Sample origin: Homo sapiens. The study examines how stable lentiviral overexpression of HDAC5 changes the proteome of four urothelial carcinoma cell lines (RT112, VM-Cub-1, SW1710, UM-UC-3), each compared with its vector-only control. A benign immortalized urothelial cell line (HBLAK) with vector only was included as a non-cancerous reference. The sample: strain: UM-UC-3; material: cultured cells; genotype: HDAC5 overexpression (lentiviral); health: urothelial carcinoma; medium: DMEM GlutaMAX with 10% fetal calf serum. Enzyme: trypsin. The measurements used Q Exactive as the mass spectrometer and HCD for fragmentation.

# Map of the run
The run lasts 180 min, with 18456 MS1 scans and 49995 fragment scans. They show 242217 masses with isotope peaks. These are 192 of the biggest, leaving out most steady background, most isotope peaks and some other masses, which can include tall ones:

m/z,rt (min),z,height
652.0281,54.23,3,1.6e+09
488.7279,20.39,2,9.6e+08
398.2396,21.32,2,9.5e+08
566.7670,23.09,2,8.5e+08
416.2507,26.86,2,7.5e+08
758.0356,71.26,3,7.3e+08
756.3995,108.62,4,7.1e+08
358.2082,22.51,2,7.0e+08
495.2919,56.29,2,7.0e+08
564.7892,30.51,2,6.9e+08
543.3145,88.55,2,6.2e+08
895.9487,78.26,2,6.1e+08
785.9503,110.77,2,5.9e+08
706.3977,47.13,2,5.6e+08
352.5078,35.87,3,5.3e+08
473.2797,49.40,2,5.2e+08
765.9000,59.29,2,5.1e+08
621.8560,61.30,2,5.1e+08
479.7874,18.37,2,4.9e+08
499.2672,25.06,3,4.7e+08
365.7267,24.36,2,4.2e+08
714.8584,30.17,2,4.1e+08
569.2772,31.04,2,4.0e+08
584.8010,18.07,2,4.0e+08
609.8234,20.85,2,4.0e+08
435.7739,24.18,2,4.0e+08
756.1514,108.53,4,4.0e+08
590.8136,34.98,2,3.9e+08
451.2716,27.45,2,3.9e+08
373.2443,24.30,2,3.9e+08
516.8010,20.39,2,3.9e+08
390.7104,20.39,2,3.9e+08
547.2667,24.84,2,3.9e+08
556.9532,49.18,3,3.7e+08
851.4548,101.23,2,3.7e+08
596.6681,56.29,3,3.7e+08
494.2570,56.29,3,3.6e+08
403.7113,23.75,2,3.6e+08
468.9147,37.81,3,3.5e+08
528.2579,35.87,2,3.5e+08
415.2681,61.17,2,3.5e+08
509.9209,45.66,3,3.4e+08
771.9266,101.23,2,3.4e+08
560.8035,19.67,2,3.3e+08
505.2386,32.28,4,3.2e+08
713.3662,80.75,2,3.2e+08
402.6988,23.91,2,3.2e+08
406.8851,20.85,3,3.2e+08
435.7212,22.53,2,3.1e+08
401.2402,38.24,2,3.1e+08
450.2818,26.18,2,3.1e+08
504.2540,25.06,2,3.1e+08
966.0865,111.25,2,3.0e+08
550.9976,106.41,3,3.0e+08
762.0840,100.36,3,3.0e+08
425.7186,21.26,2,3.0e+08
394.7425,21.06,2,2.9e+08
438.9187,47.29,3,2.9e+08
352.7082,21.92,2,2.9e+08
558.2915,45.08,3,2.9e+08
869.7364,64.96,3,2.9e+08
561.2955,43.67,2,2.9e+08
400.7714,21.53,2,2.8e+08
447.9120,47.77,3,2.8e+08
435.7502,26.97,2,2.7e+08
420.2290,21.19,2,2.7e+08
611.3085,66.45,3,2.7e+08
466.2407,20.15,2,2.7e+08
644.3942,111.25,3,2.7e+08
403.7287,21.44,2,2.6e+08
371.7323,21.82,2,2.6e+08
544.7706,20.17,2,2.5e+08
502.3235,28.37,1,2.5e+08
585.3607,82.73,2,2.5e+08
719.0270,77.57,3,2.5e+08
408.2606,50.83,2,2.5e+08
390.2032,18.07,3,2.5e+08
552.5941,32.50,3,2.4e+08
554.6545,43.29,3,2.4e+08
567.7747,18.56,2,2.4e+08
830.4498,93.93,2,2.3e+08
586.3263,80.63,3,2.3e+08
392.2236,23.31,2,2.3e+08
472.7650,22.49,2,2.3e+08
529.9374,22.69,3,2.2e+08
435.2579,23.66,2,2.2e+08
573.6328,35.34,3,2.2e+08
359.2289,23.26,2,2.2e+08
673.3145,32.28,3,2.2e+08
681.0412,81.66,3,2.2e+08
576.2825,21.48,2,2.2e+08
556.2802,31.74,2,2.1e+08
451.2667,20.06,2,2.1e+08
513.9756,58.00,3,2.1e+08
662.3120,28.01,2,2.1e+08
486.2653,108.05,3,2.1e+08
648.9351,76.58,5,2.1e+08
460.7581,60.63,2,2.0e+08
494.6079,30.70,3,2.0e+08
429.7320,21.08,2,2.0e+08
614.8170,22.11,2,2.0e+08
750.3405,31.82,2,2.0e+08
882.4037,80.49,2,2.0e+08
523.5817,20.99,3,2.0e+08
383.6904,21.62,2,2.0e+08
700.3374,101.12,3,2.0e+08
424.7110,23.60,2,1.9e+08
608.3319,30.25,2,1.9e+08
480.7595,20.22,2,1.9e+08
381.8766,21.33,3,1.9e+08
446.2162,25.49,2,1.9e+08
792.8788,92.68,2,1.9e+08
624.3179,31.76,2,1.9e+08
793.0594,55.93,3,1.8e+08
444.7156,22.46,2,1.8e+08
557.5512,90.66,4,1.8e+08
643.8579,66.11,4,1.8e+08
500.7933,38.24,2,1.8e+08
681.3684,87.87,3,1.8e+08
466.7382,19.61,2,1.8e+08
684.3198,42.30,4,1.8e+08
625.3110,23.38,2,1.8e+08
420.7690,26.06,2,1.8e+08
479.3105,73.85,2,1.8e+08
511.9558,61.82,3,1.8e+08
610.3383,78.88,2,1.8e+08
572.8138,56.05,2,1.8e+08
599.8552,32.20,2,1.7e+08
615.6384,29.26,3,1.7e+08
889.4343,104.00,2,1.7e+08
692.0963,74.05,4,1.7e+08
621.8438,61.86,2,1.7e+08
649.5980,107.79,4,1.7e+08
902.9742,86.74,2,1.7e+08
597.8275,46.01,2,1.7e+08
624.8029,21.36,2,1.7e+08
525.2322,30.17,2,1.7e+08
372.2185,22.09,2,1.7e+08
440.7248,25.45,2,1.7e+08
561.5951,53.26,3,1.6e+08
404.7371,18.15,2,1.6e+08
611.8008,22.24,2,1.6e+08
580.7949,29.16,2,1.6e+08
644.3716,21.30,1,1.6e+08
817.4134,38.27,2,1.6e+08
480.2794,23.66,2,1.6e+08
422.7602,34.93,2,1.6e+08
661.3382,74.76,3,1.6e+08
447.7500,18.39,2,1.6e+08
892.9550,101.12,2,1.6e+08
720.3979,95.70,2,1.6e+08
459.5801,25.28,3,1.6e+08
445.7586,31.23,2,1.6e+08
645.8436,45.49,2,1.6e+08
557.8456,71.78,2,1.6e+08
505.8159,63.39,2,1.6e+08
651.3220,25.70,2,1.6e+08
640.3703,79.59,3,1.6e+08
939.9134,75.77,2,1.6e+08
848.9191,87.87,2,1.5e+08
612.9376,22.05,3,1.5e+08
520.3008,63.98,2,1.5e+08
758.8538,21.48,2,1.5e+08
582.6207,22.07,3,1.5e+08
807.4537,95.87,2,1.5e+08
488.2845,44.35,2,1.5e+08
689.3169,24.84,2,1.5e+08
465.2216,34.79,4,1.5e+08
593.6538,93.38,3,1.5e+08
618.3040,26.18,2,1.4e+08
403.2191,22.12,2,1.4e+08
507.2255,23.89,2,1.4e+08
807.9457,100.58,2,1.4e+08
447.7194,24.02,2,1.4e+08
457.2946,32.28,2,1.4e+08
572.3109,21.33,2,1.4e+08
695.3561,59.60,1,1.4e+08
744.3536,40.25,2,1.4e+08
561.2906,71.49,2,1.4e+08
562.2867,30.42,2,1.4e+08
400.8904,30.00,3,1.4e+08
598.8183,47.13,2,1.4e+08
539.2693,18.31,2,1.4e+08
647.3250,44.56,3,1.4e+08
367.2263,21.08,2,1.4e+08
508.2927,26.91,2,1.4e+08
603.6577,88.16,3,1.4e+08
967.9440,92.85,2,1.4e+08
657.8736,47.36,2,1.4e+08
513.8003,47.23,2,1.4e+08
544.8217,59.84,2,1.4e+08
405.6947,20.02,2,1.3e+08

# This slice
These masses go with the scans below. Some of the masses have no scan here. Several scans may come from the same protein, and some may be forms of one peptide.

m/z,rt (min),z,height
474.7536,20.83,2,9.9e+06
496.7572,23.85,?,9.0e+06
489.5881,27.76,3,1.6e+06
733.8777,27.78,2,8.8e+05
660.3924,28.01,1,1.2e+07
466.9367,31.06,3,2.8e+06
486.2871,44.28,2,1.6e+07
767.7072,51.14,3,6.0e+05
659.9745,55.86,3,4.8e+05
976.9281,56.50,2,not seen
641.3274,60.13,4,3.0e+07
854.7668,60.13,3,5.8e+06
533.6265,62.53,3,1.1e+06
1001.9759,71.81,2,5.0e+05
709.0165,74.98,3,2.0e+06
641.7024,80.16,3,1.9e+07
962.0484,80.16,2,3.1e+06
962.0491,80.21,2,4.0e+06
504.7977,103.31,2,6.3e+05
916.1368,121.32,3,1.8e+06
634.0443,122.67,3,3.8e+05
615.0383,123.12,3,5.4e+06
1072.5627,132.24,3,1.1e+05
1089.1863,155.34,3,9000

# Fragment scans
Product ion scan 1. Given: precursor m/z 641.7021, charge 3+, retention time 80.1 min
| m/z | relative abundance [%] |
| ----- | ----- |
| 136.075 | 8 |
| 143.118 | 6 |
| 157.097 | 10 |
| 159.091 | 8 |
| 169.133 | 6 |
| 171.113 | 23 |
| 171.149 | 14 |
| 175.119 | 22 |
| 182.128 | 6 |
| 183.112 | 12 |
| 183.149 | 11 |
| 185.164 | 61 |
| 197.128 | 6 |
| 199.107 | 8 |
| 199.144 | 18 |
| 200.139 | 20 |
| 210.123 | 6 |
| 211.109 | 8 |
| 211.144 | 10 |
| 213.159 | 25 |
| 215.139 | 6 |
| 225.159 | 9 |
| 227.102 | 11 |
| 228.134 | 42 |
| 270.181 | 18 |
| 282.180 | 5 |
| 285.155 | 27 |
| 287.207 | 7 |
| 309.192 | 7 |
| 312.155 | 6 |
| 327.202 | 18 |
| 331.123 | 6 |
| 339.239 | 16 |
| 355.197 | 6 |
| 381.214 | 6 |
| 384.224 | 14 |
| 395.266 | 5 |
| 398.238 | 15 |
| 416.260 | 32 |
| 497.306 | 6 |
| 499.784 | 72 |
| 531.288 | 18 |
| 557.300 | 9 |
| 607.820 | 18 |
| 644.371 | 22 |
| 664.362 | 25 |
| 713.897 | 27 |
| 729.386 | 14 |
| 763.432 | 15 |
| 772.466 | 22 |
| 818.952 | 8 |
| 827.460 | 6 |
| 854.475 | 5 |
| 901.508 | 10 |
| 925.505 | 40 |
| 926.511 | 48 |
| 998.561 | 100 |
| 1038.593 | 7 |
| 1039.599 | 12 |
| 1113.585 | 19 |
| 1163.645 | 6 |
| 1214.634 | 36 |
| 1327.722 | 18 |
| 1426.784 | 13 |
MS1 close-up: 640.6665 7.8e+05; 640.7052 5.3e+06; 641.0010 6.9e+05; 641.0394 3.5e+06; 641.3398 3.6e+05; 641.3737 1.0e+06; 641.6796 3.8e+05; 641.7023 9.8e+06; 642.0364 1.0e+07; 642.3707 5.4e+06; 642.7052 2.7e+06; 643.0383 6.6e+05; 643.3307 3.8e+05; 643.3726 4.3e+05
Assigned peaks:
y(1)+ +R	175.119
y(3)+ +QI	416.260
y(4)+ +D	531.288
y(5)+ +L	644.371
y(6)+ +K	772.466
y(7)+ +E	901.508
y(8)+ +P	998.561
y(8)++	499.784
y(9)+ +D	1113.585
y(9)++	557.300
y(10)+ +T	1214.634
y(10)++	607.820
y(11)+ +I	1327.722
y(11)++	664.362
y(12)+ +V	1426.784
y(12)++	713.897
y(13)++ +V	763.432
y(14)++ +Q	827.460
b(2)+ +LG	171.113
b(3)+ +V	270.181
b(4)+ +Q	398.238
b(5)+ +V	497.306
y(14)-NH3++	818.952
b(4)-NH3+	381.214
a(2)+	143.118
internal GV	157.097
internal VV-CO	171.149
internal VI-CO	185.164
internal IT-H2O	197.128
internal PE-CO	199.107
internal VV	199.144
internal VQ-CO	200.139
internal VI	213.159
internal IT	215.139
internal PE	227.102
internal VQ	228.134
internal GVQ	285.155
internal VQV	327.202
internal PEK	355.197
internal GVQV	384.224
Ranking: {"LGVQVVITDPEKLDQIR": 0.99}
Protein: T-complex protein 1 subunit alpha (TCP1, P17987)

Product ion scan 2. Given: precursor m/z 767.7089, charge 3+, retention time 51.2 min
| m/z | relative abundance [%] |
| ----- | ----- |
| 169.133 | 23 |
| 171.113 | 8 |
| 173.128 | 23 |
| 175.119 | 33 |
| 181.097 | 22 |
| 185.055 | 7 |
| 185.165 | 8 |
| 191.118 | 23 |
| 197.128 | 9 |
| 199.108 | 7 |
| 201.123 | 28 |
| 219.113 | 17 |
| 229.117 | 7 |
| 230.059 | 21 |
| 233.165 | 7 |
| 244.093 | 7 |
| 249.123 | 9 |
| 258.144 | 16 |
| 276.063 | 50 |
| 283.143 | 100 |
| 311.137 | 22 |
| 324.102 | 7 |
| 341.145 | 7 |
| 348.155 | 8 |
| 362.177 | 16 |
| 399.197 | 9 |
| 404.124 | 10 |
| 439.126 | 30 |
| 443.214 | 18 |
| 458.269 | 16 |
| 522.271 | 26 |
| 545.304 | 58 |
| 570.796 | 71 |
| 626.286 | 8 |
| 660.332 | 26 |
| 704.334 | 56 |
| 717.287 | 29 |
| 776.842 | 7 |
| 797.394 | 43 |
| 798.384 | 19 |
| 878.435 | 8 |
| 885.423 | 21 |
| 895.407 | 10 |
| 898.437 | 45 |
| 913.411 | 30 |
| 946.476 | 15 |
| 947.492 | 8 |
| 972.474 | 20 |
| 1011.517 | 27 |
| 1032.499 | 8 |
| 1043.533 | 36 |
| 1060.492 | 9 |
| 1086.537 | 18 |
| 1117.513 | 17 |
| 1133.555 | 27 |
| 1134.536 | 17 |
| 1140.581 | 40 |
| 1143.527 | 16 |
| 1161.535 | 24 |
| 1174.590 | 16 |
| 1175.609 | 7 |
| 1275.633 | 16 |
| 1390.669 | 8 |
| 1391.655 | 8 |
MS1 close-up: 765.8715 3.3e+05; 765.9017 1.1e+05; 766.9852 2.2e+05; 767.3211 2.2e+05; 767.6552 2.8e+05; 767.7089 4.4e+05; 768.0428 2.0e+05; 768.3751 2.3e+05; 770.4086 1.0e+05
Assigned peaks:
y(9)+	946.476
y(10)+ +P	1043.533
y(10)++	522.271
y(11)+ +P	1140.581
y(11)++	570.796
b(6)+	717.287
b(8)+ +PV	913.411
b(9)+ +F	1060.492
b(10)+ +T	1161.535
b(8)-H2O+	895.407
b(10)-H2O+	1143.527
a(8)+	885.423
internal GGE	244.093
internal PGGE	341.145
Ranking: {"AAREEC[Carbamidomethyl]PVFTPPGGETLDQVK": 0.90}
Protein: Fructose-2,6-bisphosphatase TIGAR (TIGAR, Q9NQ88)
Apparently also in the isolation window: FYC[Carbamidomethyl]DYC[Carbamidomethyl]DTYLTHDSPSVR (3+, m/z 766.98): y(1)+ 175.119, b(2)+ 311.137, y(4)+ 458.269, y(5)+ 545.304, y(6)+ 660.332, y(8)+ 898.437, y(9)+ 1011.517, y(11)+ 1275.633

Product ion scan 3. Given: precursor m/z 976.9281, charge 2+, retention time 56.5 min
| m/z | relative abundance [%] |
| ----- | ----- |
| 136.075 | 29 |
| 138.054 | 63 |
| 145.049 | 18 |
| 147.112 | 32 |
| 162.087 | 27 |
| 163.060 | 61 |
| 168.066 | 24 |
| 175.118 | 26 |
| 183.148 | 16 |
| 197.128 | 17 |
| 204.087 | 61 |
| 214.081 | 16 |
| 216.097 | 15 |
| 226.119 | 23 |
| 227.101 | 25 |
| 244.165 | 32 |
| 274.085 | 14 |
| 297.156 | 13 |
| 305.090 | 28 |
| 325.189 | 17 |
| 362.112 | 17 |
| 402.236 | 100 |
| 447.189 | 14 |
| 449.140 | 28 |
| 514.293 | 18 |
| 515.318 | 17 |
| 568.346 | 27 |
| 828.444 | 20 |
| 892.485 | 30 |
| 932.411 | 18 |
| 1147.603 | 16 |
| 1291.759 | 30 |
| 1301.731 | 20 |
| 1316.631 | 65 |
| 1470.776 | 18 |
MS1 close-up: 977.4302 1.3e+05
Assigned peaks:
y(1)+ +K	147.112
y(4)+ +PGT	402.236
y(5)+ +I	515.318
y(8)+ +PTD	828.444
y(12)+	1316.631
b(2)+ +[Carbamidomethyl]-SC[Carbamidomethyl]	305.090
b(3)+ +G	362.112
b(4)+ +S	449.140
Ranking: {"[Carbamidomethyl]-SC[Carbamidomethyl]GSSTPDEFPTDIPGTK": 0.40}
Protein: Eukaryotic translation initiation factor 2 subunit 3 (EIF2S3, P41091), if the peptide is right

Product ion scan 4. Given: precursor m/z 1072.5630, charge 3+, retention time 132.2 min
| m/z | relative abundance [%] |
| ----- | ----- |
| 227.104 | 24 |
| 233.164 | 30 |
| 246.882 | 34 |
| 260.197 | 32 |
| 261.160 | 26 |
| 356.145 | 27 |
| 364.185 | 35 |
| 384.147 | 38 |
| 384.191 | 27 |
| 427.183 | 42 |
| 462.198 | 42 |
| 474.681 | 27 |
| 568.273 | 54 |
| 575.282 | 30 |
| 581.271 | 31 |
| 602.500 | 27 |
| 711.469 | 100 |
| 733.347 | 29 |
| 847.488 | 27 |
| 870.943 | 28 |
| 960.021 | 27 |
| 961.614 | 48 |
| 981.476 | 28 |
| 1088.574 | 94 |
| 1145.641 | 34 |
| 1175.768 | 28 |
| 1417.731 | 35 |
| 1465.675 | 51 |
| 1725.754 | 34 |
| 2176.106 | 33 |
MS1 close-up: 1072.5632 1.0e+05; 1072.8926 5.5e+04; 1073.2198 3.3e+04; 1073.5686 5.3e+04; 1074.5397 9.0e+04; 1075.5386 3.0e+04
Assigned peaks:
y(2)+ +LK	260.197
y(7)+	711.469
y(9)+ +HL	961.614
y(11)+ +TI	1175.768
y(19)+	2176.106
y(19)++	1088.574
b(13)+	1465.675
internal PEE	356.145
internal SYI	364.185
internal PEEA	427.183
Ranking: {"SAAWSYIFLPEEAWC[Carbamidomethyl]DLTIHLPAAVLLK via the M+1 peak": 0.60}
Protein: Dual E2 ubiquitin-conjugating enzyme/E3 ubiquitin-protein ligase BIRC6 (BIRC6, Q9NR09), if the peptide is right

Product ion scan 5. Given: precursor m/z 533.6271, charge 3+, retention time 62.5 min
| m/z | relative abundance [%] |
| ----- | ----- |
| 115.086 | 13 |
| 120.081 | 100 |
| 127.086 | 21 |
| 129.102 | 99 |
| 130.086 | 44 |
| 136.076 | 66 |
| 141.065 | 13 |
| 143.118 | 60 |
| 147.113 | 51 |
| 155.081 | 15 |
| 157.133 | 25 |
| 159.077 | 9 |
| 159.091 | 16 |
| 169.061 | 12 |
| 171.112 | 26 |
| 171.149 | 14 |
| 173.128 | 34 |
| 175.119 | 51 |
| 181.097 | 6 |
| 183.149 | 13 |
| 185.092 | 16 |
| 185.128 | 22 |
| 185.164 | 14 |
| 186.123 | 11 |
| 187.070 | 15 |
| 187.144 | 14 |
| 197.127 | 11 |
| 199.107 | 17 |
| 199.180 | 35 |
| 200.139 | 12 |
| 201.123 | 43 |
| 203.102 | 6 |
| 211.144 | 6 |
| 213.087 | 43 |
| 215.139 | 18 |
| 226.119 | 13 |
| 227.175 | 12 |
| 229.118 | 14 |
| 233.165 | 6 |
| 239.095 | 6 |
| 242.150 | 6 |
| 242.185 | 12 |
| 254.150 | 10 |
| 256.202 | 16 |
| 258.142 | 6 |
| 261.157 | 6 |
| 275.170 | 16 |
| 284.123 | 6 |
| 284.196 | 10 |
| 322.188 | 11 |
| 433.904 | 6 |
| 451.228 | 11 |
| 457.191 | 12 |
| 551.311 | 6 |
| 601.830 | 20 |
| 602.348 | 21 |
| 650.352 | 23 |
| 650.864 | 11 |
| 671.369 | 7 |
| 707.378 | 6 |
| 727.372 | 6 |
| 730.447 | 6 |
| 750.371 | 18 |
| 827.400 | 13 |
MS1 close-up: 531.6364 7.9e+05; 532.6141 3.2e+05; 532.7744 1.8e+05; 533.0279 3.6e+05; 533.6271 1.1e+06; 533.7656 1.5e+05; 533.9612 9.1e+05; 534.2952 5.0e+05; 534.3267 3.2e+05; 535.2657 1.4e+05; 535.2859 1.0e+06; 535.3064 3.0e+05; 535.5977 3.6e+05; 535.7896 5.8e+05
Assigned peaks:
y(1)+ +K	147.113
y(5)+	602.348
y(6)+ +K	730.447
y(9)++ +EEI	551.311
y(10)++ +T	601.830
y(11)++ +P	650.352
b(2)+ +EG	187.070
y(1)-H2O+	129.102
y(1)-NH3+	130.086
y(2)-H2O+	258.142
b(2)-H2O+	169.061
a(2)+	159.077
Ranking: {"EGLPTEEIKNVLEK": 0.99}
Protein: Utrophin (UTRN, P46939)

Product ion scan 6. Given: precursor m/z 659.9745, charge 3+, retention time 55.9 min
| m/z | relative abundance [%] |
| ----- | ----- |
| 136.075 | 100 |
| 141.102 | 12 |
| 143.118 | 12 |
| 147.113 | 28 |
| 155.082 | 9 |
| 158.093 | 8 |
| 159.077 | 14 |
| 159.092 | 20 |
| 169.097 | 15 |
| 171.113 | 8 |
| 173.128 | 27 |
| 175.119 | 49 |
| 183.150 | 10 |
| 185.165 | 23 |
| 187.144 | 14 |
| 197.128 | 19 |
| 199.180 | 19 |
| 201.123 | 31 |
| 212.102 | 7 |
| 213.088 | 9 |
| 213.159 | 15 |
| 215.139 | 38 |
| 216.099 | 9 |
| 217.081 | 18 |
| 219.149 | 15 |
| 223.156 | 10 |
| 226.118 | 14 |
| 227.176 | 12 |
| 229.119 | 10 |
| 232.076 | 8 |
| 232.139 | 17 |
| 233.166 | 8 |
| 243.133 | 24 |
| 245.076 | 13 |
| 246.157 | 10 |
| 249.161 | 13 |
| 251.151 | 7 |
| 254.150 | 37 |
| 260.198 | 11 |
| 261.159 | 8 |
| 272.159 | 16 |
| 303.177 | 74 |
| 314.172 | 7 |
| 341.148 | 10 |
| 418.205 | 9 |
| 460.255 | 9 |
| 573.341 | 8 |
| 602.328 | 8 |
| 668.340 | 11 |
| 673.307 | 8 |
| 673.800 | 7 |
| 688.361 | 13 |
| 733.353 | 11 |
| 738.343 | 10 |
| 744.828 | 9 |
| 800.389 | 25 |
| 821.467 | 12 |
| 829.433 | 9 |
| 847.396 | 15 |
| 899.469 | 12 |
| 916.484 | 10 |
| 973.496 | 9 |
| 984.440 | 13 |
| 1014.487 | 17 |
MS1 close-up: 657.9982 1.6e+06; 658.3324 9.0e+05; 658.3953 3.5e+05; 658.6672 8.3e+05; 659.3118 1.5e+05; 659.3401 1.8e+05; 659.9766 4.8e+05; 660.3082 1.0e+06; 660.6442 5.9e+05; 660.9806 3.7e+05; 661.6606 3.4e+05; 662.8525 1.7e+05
Assigned peaks:
y(1)+ +R	175.119
y(7)+	733.353
y(8)+ +N	847.396
y(9)+ +H	984.440
y(13)++	738.343
b(2)+ +EL	243.133
y(1)-NH3+	158.093
a(2)+	215.139
immonium Y	136.075
Ranking: {"ELYPAFC[Carbamidomethyl]IHNGGSDLER": 0.90}
Protein: Ubiquitin-protein ligase E3C (UBE3C, Q15386)

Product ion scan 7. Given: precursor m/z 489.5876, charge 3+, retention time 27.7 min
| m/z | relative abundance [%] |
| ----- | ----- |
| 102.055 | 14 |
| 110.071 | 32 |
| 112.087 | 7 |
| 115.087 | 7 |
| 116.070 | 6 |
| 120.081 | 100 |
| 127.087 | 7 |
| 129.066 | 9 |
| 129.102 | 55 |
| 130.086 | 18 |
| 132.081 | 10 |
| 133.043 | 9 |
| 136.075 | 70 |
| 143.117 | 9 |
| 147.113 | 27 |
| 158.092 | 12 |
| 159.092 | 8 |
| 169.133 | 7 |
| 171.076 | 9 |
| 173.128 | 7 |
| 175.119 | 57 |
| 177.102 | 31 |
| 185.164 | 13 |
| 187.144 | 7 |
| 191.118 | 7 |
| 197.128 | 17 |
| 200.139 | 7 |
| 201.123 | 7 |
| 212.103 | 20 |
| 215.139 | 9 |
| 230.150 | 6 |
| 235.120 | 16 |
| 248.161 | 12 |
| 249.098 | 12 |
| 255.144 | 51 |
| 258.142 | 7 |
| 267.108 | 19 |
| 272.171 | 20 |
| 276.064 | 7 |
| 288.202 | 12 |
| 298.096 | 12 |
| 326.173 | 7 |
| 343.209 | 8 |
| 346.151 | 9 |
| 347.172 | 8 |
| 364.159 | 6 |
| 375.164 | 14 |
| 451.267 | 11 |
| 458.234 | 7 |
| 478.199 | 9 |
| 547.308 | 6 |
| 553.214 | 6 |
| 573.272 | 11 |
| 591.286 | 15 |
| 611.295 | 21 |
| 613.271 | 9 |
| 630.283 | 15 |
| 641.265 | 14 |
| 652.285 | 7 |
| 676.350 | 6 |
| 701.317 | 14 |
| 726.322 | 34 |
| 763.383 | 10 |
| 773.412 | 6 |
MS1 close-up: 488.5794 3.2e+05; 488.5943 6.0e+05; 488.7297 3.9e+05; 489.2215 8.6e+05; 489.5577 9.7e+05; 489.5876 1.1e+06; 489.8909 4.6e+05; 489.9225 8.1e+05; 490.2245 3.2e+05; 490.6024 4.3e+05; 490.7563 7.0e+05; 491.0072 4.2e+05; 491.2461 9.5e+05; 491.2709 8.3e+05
Assigned peaks:
y(1)+ +K	147.113
y(2)+ +T	248.161
y(5)+ +EGI	547.308
y(6)+ +E	676.350
y(7)+ +S	763.383
b(2)+ +HP	235.120
b(3)+ +E	364.159
b(5)+ +LN	591.286
y(1)-H2O+	129.102
y(1)-NH3+	130.086
y(2)-H2O+	230.150
y(2)-NH3++	116.070
y(4)-NH3++	201.123
b(3)-H2O+	346.151
b(5)-H2O+	573.272
immonium E	102.055
immonium H	110.071
Ranking: {"HPELNISEEGITK": 0.99}
Protein: Nucleolar transcription factor 1 (UBTF, P17480)

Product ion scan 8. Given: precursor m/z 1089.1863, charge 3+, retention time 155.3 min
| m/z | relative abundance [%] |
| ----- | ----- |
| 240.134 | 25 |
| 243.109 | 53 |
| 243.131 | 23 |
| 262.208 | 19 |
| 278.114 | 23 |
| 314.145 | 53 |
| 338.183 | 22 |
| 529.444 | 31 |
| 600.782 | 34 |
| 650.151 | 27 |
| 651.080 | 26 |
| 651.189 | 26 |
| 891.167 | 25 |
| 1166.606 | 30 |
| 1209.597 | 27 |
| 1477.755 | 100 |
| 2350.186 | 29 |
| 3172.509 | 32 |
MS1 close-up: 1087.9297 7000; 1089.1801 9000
Assigned peaks:
y(10)+	1209.597
b(12)+	1477.755
Ranking: {"TLQEVLTMEYRLSQAC[Carbamidomethyl]MRGHDFHEGVR via the M+2 peak": 0.40, "TLQEVLTMEYRLSQ[Deamidated]AC[Carbamidomethyl]MRGHDFHEGVR via the M+1 peak": 0.05, "TLQ[Deamidated]EVLTMEYRLSQAC[Carbamidomethyl]MRGHDFHEGVR via the M+1 peak": 0.05}
The 1 Da shift has two readings: isotope or deamidation.
Protein: 3-hydroxyisobutyryl-CoA hydrolase, mitochondrial (HIBCH, Q6NVY1), if the peptide is right

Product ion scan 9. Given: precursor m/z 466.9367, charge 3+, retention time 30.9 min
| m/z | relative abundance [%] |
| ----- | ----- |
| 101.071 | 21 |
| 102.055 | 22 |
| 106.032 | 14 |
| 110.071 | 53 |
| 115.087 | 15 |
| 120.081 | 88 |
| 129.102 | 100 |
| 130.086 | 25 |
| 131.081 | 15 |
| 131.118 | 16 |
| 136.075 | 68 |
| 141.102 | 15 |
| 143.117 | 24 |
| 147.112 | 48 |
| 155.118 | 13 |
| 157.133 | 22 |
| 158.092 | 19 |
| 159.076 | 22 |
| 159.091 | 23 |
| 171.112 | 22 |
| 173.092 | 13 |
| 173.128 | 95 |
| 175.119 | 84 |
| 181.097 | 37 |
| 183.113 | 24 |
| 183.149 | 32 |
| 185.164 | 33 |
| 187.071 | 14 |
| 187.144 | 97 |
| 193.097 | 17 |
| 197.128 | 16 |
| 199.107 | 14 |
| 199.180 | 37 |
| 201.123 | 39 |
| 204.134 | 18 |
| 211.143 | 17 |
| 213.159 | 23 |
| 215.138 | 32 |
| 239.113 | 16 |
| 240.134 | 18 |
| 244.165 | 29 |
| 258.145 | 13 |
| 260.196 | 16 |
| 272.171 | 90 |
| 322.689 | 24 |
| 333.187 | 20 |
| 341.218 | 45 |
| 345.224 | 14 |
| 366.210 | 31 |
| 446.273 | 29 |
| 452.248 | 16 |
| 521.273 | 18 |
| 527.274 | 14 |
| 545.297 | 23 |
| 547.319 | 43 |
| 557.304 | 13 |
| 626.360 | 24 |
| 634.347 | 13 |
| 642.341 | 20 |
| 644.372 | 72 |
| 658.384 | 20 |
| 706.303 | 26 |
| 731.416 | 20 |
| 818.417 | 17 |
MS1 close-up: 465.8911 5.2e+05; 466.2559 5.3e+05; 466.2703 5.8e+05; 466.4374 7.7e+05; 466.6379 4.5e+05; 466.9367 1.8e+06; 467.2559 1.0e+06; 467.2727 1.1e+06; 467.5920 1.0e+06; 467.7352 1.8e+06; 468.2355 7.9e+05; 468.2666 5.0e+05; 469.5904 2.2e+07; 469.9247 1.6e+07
Assigned peaks:
y(1)+ +R	175.119
y(3)+ +AS	333.187
y(4)+ +I	446.273
y(5)+ +T	547.319
y(6)+ +P	644.372
y(6)++	322.689
b(2)+ +LS	201.123
b(5)+ +TKD	545.297
b(6)+ +P	642.341
y(1)-NH3+	158.092
y(6)-H2O+	626.360
y(12)-H2O++	634.347
b(2)-H2O+	183.113
a(2)+	173.128
Ranking: {"LSTKDPLPTIASR": 0.99}
Protein: Large ribosomal subunit protein mL37 (MRPL37, Q9BZE1)

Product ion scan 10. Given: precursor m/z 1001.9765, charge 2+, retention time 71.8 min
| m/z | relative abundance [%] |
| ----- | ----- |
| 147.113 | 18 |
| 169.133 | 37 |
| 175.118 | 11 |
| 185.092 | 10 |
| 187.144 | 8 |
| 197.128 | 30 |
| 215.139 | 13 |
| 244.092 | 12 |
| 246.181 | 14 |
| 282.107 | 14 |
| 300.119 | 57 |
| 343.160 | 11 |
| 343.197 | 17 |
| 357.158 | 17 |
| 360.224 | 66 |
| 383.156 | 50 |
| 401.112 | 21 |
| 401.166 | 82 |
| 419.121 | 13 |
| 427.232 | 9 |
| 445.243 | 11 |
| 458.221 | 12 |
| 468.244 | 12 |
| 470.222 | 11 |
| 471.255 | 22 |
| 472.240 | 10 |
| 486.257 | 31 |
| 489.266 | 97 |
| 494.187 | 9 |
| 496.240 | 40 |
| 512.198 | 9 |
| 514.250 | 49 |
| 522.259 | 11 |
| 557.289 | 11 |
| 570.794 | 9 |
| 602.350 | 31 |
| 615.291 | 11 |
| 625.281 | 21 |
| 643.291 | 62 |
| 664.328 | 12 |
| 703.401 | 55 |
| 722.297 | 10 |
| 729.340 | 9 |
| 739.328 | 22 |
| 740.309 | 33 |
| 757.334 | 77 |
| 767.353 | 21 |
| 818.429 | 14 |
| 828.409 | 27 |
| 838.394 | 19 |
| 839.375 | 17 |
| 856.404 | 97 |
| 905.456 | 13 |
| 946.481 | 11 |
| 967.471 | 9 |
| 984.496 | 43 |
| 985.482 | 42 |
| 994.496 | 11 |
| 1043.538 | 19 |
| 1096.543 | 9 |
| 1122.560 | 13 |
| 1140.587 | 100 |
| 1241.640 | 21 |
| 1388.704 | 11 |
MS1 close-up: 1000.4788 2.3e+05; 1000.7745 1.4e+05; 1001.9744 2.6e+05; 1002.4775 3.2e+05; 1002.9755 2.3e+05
Against scan 2, this peptide measures about 298.17 Da lighter. Shared peaks include scan 2's y(9)+, y(10)+, y(11)+ and y(11)++. Shifted by that mass: scan 2's b(6)+ to 419.121 (b(3)+ here).
Assigned peaks:
y(1)+ +K	147.113
y(2)+ +V	246.181
y(4)+ +DQ	489.266
y(5)+ +L	602.350
y(6)+ +T	703.401
y(9)+ +GGE	946.481
y(10)+ +P	1043.538
y(11)+ +P	1140.587
y(11)++	570.794
y(12)+ +T	1241.640
y(13)+ +F	1388.704
b(3)+ +EEC[Carbamidomethyl]	419.121
y(4)-H2O+	471.255
y(4)-NH3+	472.240
b(3)-H2O+	401.112
internal GGE	244.092
internal DQV	343.160
internal C[Carbamidomethyl]PV	357.158
internal PVFT	445.243
internal TLDQ	458.221
Ranking: {"EEC[Carbamidomethyl]PVFTPPGGETLDQVK": 0.99}
Protein: Fructose-2,6-bisphosphatase TIGAR (TIGAR, Q9NQ88)

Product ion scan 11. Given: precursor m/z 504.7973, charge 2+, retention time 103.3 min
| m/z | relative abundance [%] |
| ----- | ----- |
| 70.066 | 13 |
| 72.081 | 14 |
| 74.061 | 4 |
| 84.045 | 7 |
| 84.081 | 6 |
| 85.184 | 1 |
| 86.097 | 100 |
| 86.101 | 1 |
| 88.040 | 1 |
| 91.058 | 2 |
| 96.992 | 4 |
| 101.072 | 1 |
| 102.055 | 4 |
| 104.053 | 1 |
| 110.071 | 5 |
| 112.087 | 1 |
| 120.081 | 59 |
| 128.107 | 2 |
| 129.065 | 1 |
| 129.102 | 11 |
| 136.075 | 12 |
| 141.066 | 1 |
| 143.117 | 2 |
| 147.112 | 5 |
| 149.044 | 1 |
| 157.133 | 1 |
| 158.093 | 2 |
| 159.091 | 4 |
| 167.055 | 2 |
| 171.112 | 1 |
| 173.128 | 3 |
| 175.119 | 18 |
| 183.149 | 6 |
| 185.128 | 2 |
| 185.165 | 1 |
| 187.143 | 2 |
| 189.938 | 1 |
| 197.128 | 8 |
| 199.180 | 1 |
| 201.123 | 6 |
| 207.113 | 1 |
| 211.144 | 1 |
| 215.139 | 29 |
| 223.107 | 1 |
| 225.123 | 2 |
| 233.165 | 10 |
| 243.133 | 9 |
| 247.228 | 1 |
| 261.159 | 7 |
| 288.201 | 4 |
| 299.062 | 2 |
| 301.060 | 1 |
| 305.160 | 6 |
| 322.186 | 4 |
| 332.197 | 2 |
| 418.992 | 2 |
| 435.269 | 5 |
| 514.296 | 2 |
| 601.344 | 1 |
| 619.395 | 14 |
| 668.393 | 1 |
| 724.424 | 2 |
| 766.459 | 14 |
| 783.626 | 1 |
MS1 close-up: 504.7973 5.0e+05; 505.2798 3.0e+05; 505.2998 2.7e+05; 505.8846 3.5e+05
Assigned peaks:
y(1)+ +R	175.119
y(2)+ +F	322.186
y(3)+ +L	435.269
y(5)+ +LA	619.395
y(6)+ +F	766.459
b(2)+ +EL	243.133
y(1)-NH3+	158.093
y(2)-NH3+	305.160
b(2)-H2O+	225.123
a(1)+	102.055
a(2)+	215.139
internal LA-CO	157.133
internal LA	185.128
internal LF-CO	233.165
internal LF	261.159
internal FLA	332.197
immonium E-H2O	84.045
immonium L/I	86.097
immonium R-NH3	112.087
immonium F	120.081
Ranking: {"ELFLALFR": 0.98}
Protein: Protein timeless homolog (TIMELESS, Q9UNS1)

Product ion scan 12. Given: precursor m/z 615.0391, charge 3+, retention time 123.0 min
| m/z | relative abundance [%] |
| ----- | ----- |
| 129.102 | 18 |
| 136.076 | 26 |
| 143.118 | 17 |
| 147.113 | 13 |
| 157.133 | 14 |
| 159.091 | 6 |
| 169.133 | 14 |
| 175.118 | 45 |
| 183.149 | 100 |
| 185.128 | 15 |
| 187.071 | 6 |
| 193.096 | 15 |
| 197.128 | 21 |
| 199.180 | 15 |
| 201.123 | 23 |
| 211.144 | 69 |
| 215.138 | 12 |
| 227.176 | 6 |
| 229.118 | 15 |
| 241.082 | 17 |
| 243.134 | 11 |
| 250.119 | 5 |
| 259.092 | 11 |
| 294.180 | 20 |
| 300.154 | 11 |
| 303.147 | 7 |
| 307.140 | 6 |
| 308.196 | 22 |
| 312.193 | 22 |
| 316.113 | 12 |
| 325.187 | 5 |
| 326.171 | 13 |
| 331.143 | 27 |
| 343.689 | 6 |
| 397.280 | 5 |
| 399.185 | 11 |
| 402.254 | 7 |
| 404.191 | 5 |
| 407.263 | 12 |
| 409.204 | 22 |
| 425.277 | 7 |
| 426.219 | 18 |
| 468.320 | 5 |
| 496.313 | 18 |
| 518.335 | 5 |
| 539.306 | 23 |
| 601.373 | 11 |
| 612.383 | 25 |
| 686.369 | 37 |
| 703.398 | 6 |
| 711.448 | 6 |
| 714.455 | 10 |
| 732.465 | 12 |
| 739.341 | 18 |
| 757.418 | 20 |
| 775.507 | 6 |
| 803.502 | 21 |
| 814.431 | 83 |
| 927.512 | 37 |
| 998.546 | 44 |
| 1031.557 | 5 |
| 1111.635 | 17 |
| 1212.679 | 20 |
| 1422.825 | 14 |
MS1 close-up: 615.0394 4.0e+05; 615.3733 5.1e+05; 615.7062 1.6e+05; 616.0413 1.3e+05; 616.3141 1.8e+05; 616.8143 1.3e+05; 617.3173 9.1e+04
Assigned peaks:
y(1)+ +R	175.118
y(3)+ +NH	426.219
y(4)+ +L	539.306
y(5)+ +F	686.369
y(5)++	343.689
y(6)+ +A	757.418
y(7)+ +G	814.431
y(8)+ +L	927.512
y(9)+ +A	998.546
y(10)+ +L	1111.635
y(11)+ +T	1212.679
y(13)+ +PL	1422.825
b(2)+ +LP	211.144
b(3)+ +P	308.196
b(5)+ +LP	518.335
b(7)+ +LT	732.465
y(13)-NH3++	703.398
b(7)-H2O+	714.455
a(2)+	183.149
internal LA-CO	157.133
internal LA	185.128
internal LT-H2O	197.128
internal LT	215.138
internal PLT-H2O	294.180
internal PLT	312.193
internal LPLT	425.277
internal PLTLA	496.313
Ranking: {"LPPLPLTLALGAFLNHR": 0.99}
Protein: Mitochondrial import receptor subunit TOM40 homolog (TOMM40, O96008)

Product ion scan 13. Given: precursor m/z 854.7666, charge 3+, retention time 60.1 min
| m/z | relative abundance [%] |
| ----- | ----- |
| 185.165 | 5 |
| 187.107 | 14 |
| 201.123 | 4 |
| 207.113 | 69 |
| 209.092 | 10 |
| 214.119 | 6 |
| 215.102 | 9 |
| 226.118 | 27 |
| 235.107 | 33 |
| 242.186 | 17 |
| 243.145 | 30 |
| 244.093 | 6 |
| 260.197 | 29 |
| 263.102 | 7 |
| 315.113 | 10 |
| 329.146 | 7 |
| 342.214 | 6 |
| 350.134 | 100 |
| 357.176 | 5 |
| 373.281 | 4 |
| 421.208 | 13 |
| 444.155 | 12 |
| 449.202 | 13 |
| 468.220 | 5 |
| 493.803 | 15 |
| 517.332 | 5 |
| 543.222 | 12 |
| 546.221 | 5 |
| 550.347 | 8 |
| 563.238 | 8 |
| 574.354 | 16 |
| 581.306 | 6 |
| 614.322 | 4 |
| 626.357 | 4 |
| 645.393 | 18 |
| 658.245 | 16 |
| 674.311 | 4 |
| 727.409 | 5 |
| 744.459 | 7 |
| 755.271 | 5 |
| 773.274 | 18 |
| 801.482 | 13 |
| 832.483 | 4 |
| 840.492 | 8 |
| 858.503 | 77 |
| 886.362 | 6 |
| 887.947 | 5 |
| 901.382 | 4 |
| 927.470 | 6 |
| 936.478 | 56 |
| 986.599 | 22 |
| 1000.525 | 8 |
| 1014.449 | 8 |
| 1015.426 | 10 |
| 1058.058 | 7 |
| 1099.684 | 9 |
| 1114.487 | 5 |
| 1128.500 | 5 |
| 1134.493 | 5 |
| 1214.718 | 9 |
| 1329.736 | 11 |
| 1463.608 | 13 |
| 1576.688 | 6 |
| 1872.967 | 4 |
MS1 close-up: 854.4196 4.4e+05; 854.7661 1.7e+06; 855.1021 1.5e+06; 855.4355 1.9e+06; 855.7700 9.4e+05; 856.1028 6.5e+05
Assigned peaks:
y(2)+ +LK	260.197
y(3)+ +I	373.281
y(5)+ +GS	517.332
y(6)+ +G	574.354
y(7)+ +A	645.393
y(8)+ +V	744.459
y(9)+ +G	801.482
y(10)+ +G	858.503
y(11)+ +K	986.599
y(11)++	493.803
y(12)+ +L	1099.684
y(12)++	550.347
y(13)+ +D	1214.718
y(14)+ +D	1329.736
y(18)++	887.947
y(19)++ +P	936.478
y(20)++ +K	1000.525
b(2)+ +SF	235.107
b(3)+ +D	350.134
b(4)+ +V	449.202
b(10)+	1134.493
b(13)+ +VDD	1463.608
b(14)+ +L	1576.688
y(2)-H2O+	242.186
y(10)-H2O+	840.492
y(19)-H2O++	927.470
b(5)-NH3+	546.221
b(6)-NH3+	674.311
a(2)+	207.113
a(4)+	421.208
internal DV-CO	187.107
internal SI	201.123
internal VN	214.119
internal DV	215.102
internal NK	243.145
internal FD	263.102
internal PGC[Carbamidomethyl]	315.113
internal DVN	329.146
internal VNK	342.214
internal PGC[Carbamidomethyl]E	444.155
internal PGC[Carbamidomethyl]EV	543.222
internal PGC[Carbamidomethyl]EVD	658.245
Ranking: {"SFDVNKPGC[Carbamidomethyl]EVDDLKGGVAGGSILK": 0.99}
Protein: Eukaryotic translation initiation factor 2 subunit 3 (EIF2S3, P41091) (or a close relative)

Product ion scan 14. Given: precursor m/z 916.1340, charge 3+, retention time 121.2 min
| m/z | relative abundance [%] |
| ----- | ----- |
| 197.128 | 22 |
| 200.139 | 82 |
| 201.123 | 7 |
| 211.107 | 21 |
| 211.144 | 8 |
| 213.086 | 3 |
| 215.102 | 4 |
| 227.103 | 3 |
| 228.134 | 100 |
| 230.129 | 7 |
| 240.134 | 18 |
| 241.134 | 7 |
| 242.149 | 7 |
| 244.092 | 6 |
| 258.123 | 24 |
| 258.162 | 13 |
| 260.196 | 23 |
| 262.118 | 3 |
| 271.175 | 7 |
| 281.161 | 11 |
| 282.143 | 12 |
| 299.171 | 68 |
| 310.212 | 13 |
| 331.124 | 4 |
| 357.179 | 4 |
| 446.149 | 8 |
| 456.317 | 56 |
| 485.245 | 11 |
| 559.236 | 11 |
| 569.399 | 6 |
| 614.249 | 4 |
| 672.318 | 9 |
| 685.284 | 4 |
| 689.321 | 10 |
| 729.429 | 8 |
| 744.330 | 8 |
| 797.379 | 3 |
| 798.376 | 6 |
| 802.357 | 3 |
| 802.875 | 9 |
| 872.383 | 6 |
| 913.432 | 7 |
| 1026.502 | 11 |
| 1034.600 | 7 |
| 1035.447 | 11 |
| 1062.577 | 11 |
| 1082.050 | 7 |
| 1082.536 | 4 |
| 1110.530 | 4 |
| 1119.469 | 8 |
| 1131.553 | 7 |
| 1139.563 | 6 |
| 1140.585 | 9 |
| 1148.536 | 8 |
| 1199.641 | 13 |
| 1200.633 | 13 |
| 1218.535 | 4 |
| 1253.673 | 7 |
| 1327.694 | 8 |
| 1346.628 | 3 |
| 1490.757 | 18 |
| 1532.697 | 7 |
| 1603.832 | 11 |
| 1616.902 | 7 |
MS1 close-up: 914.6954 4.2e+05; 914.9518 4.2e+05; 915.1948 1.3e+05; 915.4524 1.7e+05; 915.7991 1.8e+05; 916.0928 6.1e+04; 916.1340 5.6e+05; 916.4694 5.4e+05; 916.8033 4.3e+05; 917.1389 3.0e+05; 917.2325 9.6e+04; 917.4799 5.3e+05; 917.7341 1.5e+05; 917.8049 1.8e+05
Assigned peaks:
y(2)+ +IK	260.196
y(4)+ +PV	456.317
y(5)+ +L	569.399
y(6)+ +C[Carbamidomethyl]	729.429
y(8)+ +FW	1062.577
y(9)+ +H	1199.641
y(10)+ +Q	1327.694
y(11)+ +Y	1490.757
y(12)+ +L	1603.832
b(2)+ +NL	228.134
b(3)+ +A	299.171
b(4)+ +W	485.245
b(2)-NH3+	211.107
b(3)-H2O+	281.161
b(3)-NH3+	282.143
a(2)+	200.139
a(3)+	271.175
internal PV	197.128
internal LP	211.144
internal VD	215.102
internal AW-CO	230.129
internal QL	242.149
internal DQ	244.092
internal AW	258.123
internal LPV	310.212
internal SDQ	331.124
internal DQL	357.179
internal DSDQ	446.149
Ranking: {"NLAWVDSDQLLYQHFWC[Carbamidomethyl]LPVIK via the M+1 peak": 0.85, "NLAWVDSDQ[Deamidated]LLYQHFWC[Carbamidomethyl]LPVIK": 0.05}
The 1 Da shift has two readings: isotope or deamidation.
Protein: Large ribosomal subunit protein mL37 (MRPL37, Q9BZE1)

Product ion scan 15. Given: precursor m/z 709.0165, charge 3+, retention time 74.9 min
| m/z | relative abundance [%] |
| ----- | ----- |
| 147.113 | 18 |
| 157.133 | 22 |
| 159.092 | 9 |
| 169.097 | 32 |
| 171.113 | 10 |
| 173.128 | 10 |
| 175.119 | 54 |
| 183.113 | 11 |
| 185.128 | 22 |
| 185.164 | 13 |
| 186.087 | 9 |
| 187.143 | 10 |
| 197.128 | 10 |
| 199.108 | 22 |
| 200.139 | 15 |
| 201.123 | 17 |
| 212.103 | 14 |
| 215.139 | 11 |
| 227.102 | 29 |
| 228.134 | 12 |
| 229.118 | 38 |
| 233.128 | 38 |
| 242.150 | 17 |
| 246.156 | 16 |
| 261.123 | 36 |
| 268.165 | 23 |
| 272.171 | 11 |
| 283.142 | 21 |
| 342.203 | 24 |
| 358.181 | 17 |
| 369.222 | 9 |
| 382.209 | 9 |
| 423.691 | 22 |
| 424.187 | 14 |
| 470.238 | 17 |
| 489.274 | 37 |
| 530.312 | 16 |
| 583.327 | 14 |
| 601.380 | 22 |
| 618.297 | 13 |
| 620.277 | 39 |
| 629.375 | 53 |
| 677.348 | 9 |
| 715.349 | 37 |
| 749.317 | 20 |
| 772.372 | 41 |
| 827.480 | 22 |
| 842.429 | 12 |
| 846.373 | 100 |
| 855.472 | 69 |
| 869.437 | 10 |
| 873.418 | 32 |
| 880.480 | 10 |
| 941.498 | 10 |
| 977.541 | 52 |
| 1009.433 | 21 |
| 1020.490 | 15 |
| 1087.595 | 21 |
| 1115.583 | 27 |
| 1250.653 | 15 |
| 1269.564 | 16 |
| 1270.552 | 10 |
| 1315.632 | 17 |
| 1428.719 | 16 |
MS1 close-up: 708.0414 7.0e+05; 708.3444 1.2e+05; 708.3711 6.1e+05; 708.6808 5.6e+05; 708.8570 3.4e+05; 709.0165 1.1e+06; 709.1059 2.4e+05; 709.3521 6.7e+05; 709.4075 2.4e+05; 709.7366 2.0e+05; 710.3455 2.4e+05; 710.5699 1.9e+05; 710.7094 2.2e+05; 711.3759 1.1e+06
Assigned peaks:
y(1)+ +R	175.119
y(2)+ +A	246.156
y(5)+ +GWE	618.297
y(6)+ +P	715.349
y(6)++	358.181
y(7)+ +G	772.372
y(8)+ +T	873.418
y(9)+ +F	1020.490
b(2)+ +VQ	228.134
b(7)+	842.429
b(8)+ +V	941.498
a(2)+	200.139
immonium W	159.092
Ranking: {"VQKEDIEVYFTGPGWEAR via the M+1 peak": 0.90}
Protein: Transcription factor p65 (RELA, Q04206)

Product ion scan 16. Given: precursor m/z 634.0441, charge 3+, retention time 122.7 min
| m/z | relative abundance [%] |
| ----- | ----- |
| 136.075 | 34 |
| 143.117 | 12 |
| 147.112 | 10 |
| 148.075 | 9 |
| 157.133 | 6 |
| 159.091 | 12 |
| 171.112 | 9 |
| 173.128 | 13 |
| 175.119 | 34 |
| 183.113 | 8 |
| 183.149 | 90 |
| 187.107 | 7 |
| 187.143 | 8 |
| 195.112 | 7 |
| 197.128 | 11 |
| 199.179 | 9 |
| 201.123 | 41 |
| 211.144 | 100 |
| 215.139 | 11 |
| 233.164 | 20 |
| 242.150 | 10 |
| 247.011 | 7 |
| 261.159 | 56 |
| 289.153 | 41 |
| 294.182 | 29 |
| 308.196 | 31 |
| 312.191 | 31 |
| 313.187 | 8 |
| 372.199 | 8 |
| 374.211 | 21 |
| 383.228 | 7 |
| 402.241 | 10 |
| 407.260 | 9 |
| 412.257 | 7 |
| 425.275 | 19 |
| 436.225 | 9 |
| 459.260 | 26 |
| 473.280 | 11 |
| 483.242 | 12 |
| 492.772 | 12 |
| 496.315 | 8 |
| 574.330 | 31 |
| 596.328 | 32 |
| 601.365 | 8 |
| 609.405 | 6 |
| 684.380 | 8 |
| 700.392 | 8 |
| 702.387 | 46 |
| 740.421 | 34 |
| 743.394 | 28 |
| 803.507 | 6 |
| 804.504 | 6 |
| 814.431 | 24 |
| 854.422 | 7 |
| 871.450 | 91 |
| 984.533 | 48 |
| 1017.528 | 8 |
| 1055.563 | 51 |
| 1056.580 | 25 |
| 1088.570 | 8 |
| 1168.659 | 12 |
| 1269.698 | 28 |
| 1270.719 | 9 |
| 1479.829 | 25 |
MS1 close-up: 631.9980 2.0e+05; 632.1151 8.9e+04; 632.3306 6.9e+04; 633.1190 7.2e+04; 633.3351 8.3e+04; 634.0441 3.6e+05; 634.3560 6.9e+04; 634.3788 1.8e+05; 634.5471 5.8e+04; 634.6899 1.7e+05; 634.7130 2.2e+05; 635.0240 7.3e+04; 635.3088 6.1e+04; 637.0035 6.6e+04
Relative to scan 12, this peptide measures about 57.02 Da heavier. Shared peaks include that scan's b(2)+, b(3)+ and y(1)+. Shifted by that mass, divided by the ion's charge: scan 12's y(3)+ to 483.242, y(4)+ to 596.328, y(5)+ to 743.394, y(5)++ to 372.199, y(6)+ to 814.431.
Assigned peaks:
y(1)+ +R	175.119
y(3)+ +NH[Carbamidomethyl]	483.242
y(4)+ +L	596.328
y(5)+ +F	743.394
y(5)++	372.199
y(6)+ +A	814.431
y(7)+ +G	871.450
y(7)++	436.225
y(8)+ +L	984.533
y(8)++	492.772
y(9)+ +A	1055.563
y(10)+ +L	1168.659
y(11)+ +T	1269.698
y(13)+ +PL	1479.829
y(13)++	740.421
b(2)+ +LP	211.144
b(3)+ +P	308.196
y(7)-NH3+	854.422
a(2)+	183.149
internal LG-CO	143.117
internal LG	171.112
internal LT-CO	187.143
internal PP	195.112
internal LT-H2O	197.128
internal LT	215.139
internal FL-CO	233.164
internal ALG	242.150
internal FL	261.159
internal PLT-H2O	294.182
internal PLT	312.191
internal ALGA	313.187
internal LPLT	425.275
internal PLTLA	496.315
Ranking: {"LPPLPLTLALGAFLNH[Carbamidomethyl]R": 0.75}
Protein: Mitochondrial import receptor subunit TOM40 homolog (TOMM40, O96008), if the peptide is right

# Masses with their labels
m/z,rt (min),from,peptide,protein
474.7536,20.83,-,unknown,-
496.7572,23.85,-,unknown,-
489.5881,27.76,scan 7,HPELNISEEGITK,UBTF
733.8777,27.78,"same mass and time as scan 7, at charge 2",HPELNISEEGITK,UBTF
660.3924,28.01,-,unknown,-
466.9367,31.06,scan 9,LSTKDPLPTIASR,MRPL37
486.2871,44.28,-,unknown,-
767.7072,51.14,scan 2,AAREEC[Carbamidomethyl]PVFTPPGGETLDQVK,TIGAR
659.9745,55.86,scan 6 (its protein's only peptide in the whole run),ELYPAFC[Carbamidomethyl]IHNGGSDLER,UBE3C (rests on one peptide)
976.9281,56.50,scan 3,[Carbamidomethyl]-SC[Carbamidomethyl]GSSTPDEFPTDIPGTK (only a guess),"EIF2S3, if the peptide is right"
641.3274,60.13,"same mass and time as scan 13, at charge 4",SFDVNKPGC[Carbamidomethyl]EVDDLKGGVAGGSILK,EIF2S3 (or a close relative)
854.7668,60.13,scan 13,SFDVNKPGC[Carbamidomethyl]EVDDLKGGVAGGSILK,EIF2S3 (or a close relative)
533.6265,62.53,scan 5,EGLPTEEIKNVLEK,UTRN
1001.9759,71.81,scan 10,EEC[Carbamidomethyl]PVFTPPGGETLDQVK,TIGAR
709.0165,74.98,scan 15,VQKEDIEVYFTGPGWEAR via the M+1 peak,RELA
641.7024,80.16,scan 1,LGVQVVITDPEKLDQIR,TCP1
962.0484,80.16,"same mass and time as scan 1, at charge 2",LGVQVVITDPEKLDQIR,TCP1
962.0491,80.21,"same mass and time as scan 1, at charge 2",LGVQVVITDPEKLDQIR,TCP1
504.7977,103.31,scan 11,ELFLALFR,TIMELESS
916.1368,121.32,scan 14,NLAWVDSDQLLYQHFWC[Carbamidomethyl]LPVIK via the M+1 peak,MRPL37
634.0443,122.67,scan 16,LPPLPLTLALGAFLNH[Carbamidomethyl]R (uncertain),"TOMM40, if the peptide is right"
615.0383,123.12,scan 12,LPPLPLTLALGAFLNHR,TOMM40
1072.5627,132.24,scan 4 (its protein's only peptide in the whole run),SAAWSYIFLPEEAWC[Carbamidomethyl]DLTIHLPAAVLLK via the M+1 peak (uncertain),"BIRC6, if the peptide is right (rests on one peptide)"
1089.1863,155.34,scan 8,TLQEVLTMEYRLSQAC[Carbamidomethyl]MRGHDFHEGVR via the M+2 peak (only a guess),"HIBCH, if the peptide is right"

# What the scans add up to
- Scans 2 and 10: 2 peptides of Fructose-2,6-bisphosphatase TIGAR (TIGAR, Q9NQ88). These scans cover residues 109-129 of its 270 residues.
- Scans 9 and 14: 2 peptides of Large ribosomal subunit protein mL37 (MRPL37, Q9BZE1). These scans cover residues 230-242 and 372-393 of its 423 residues.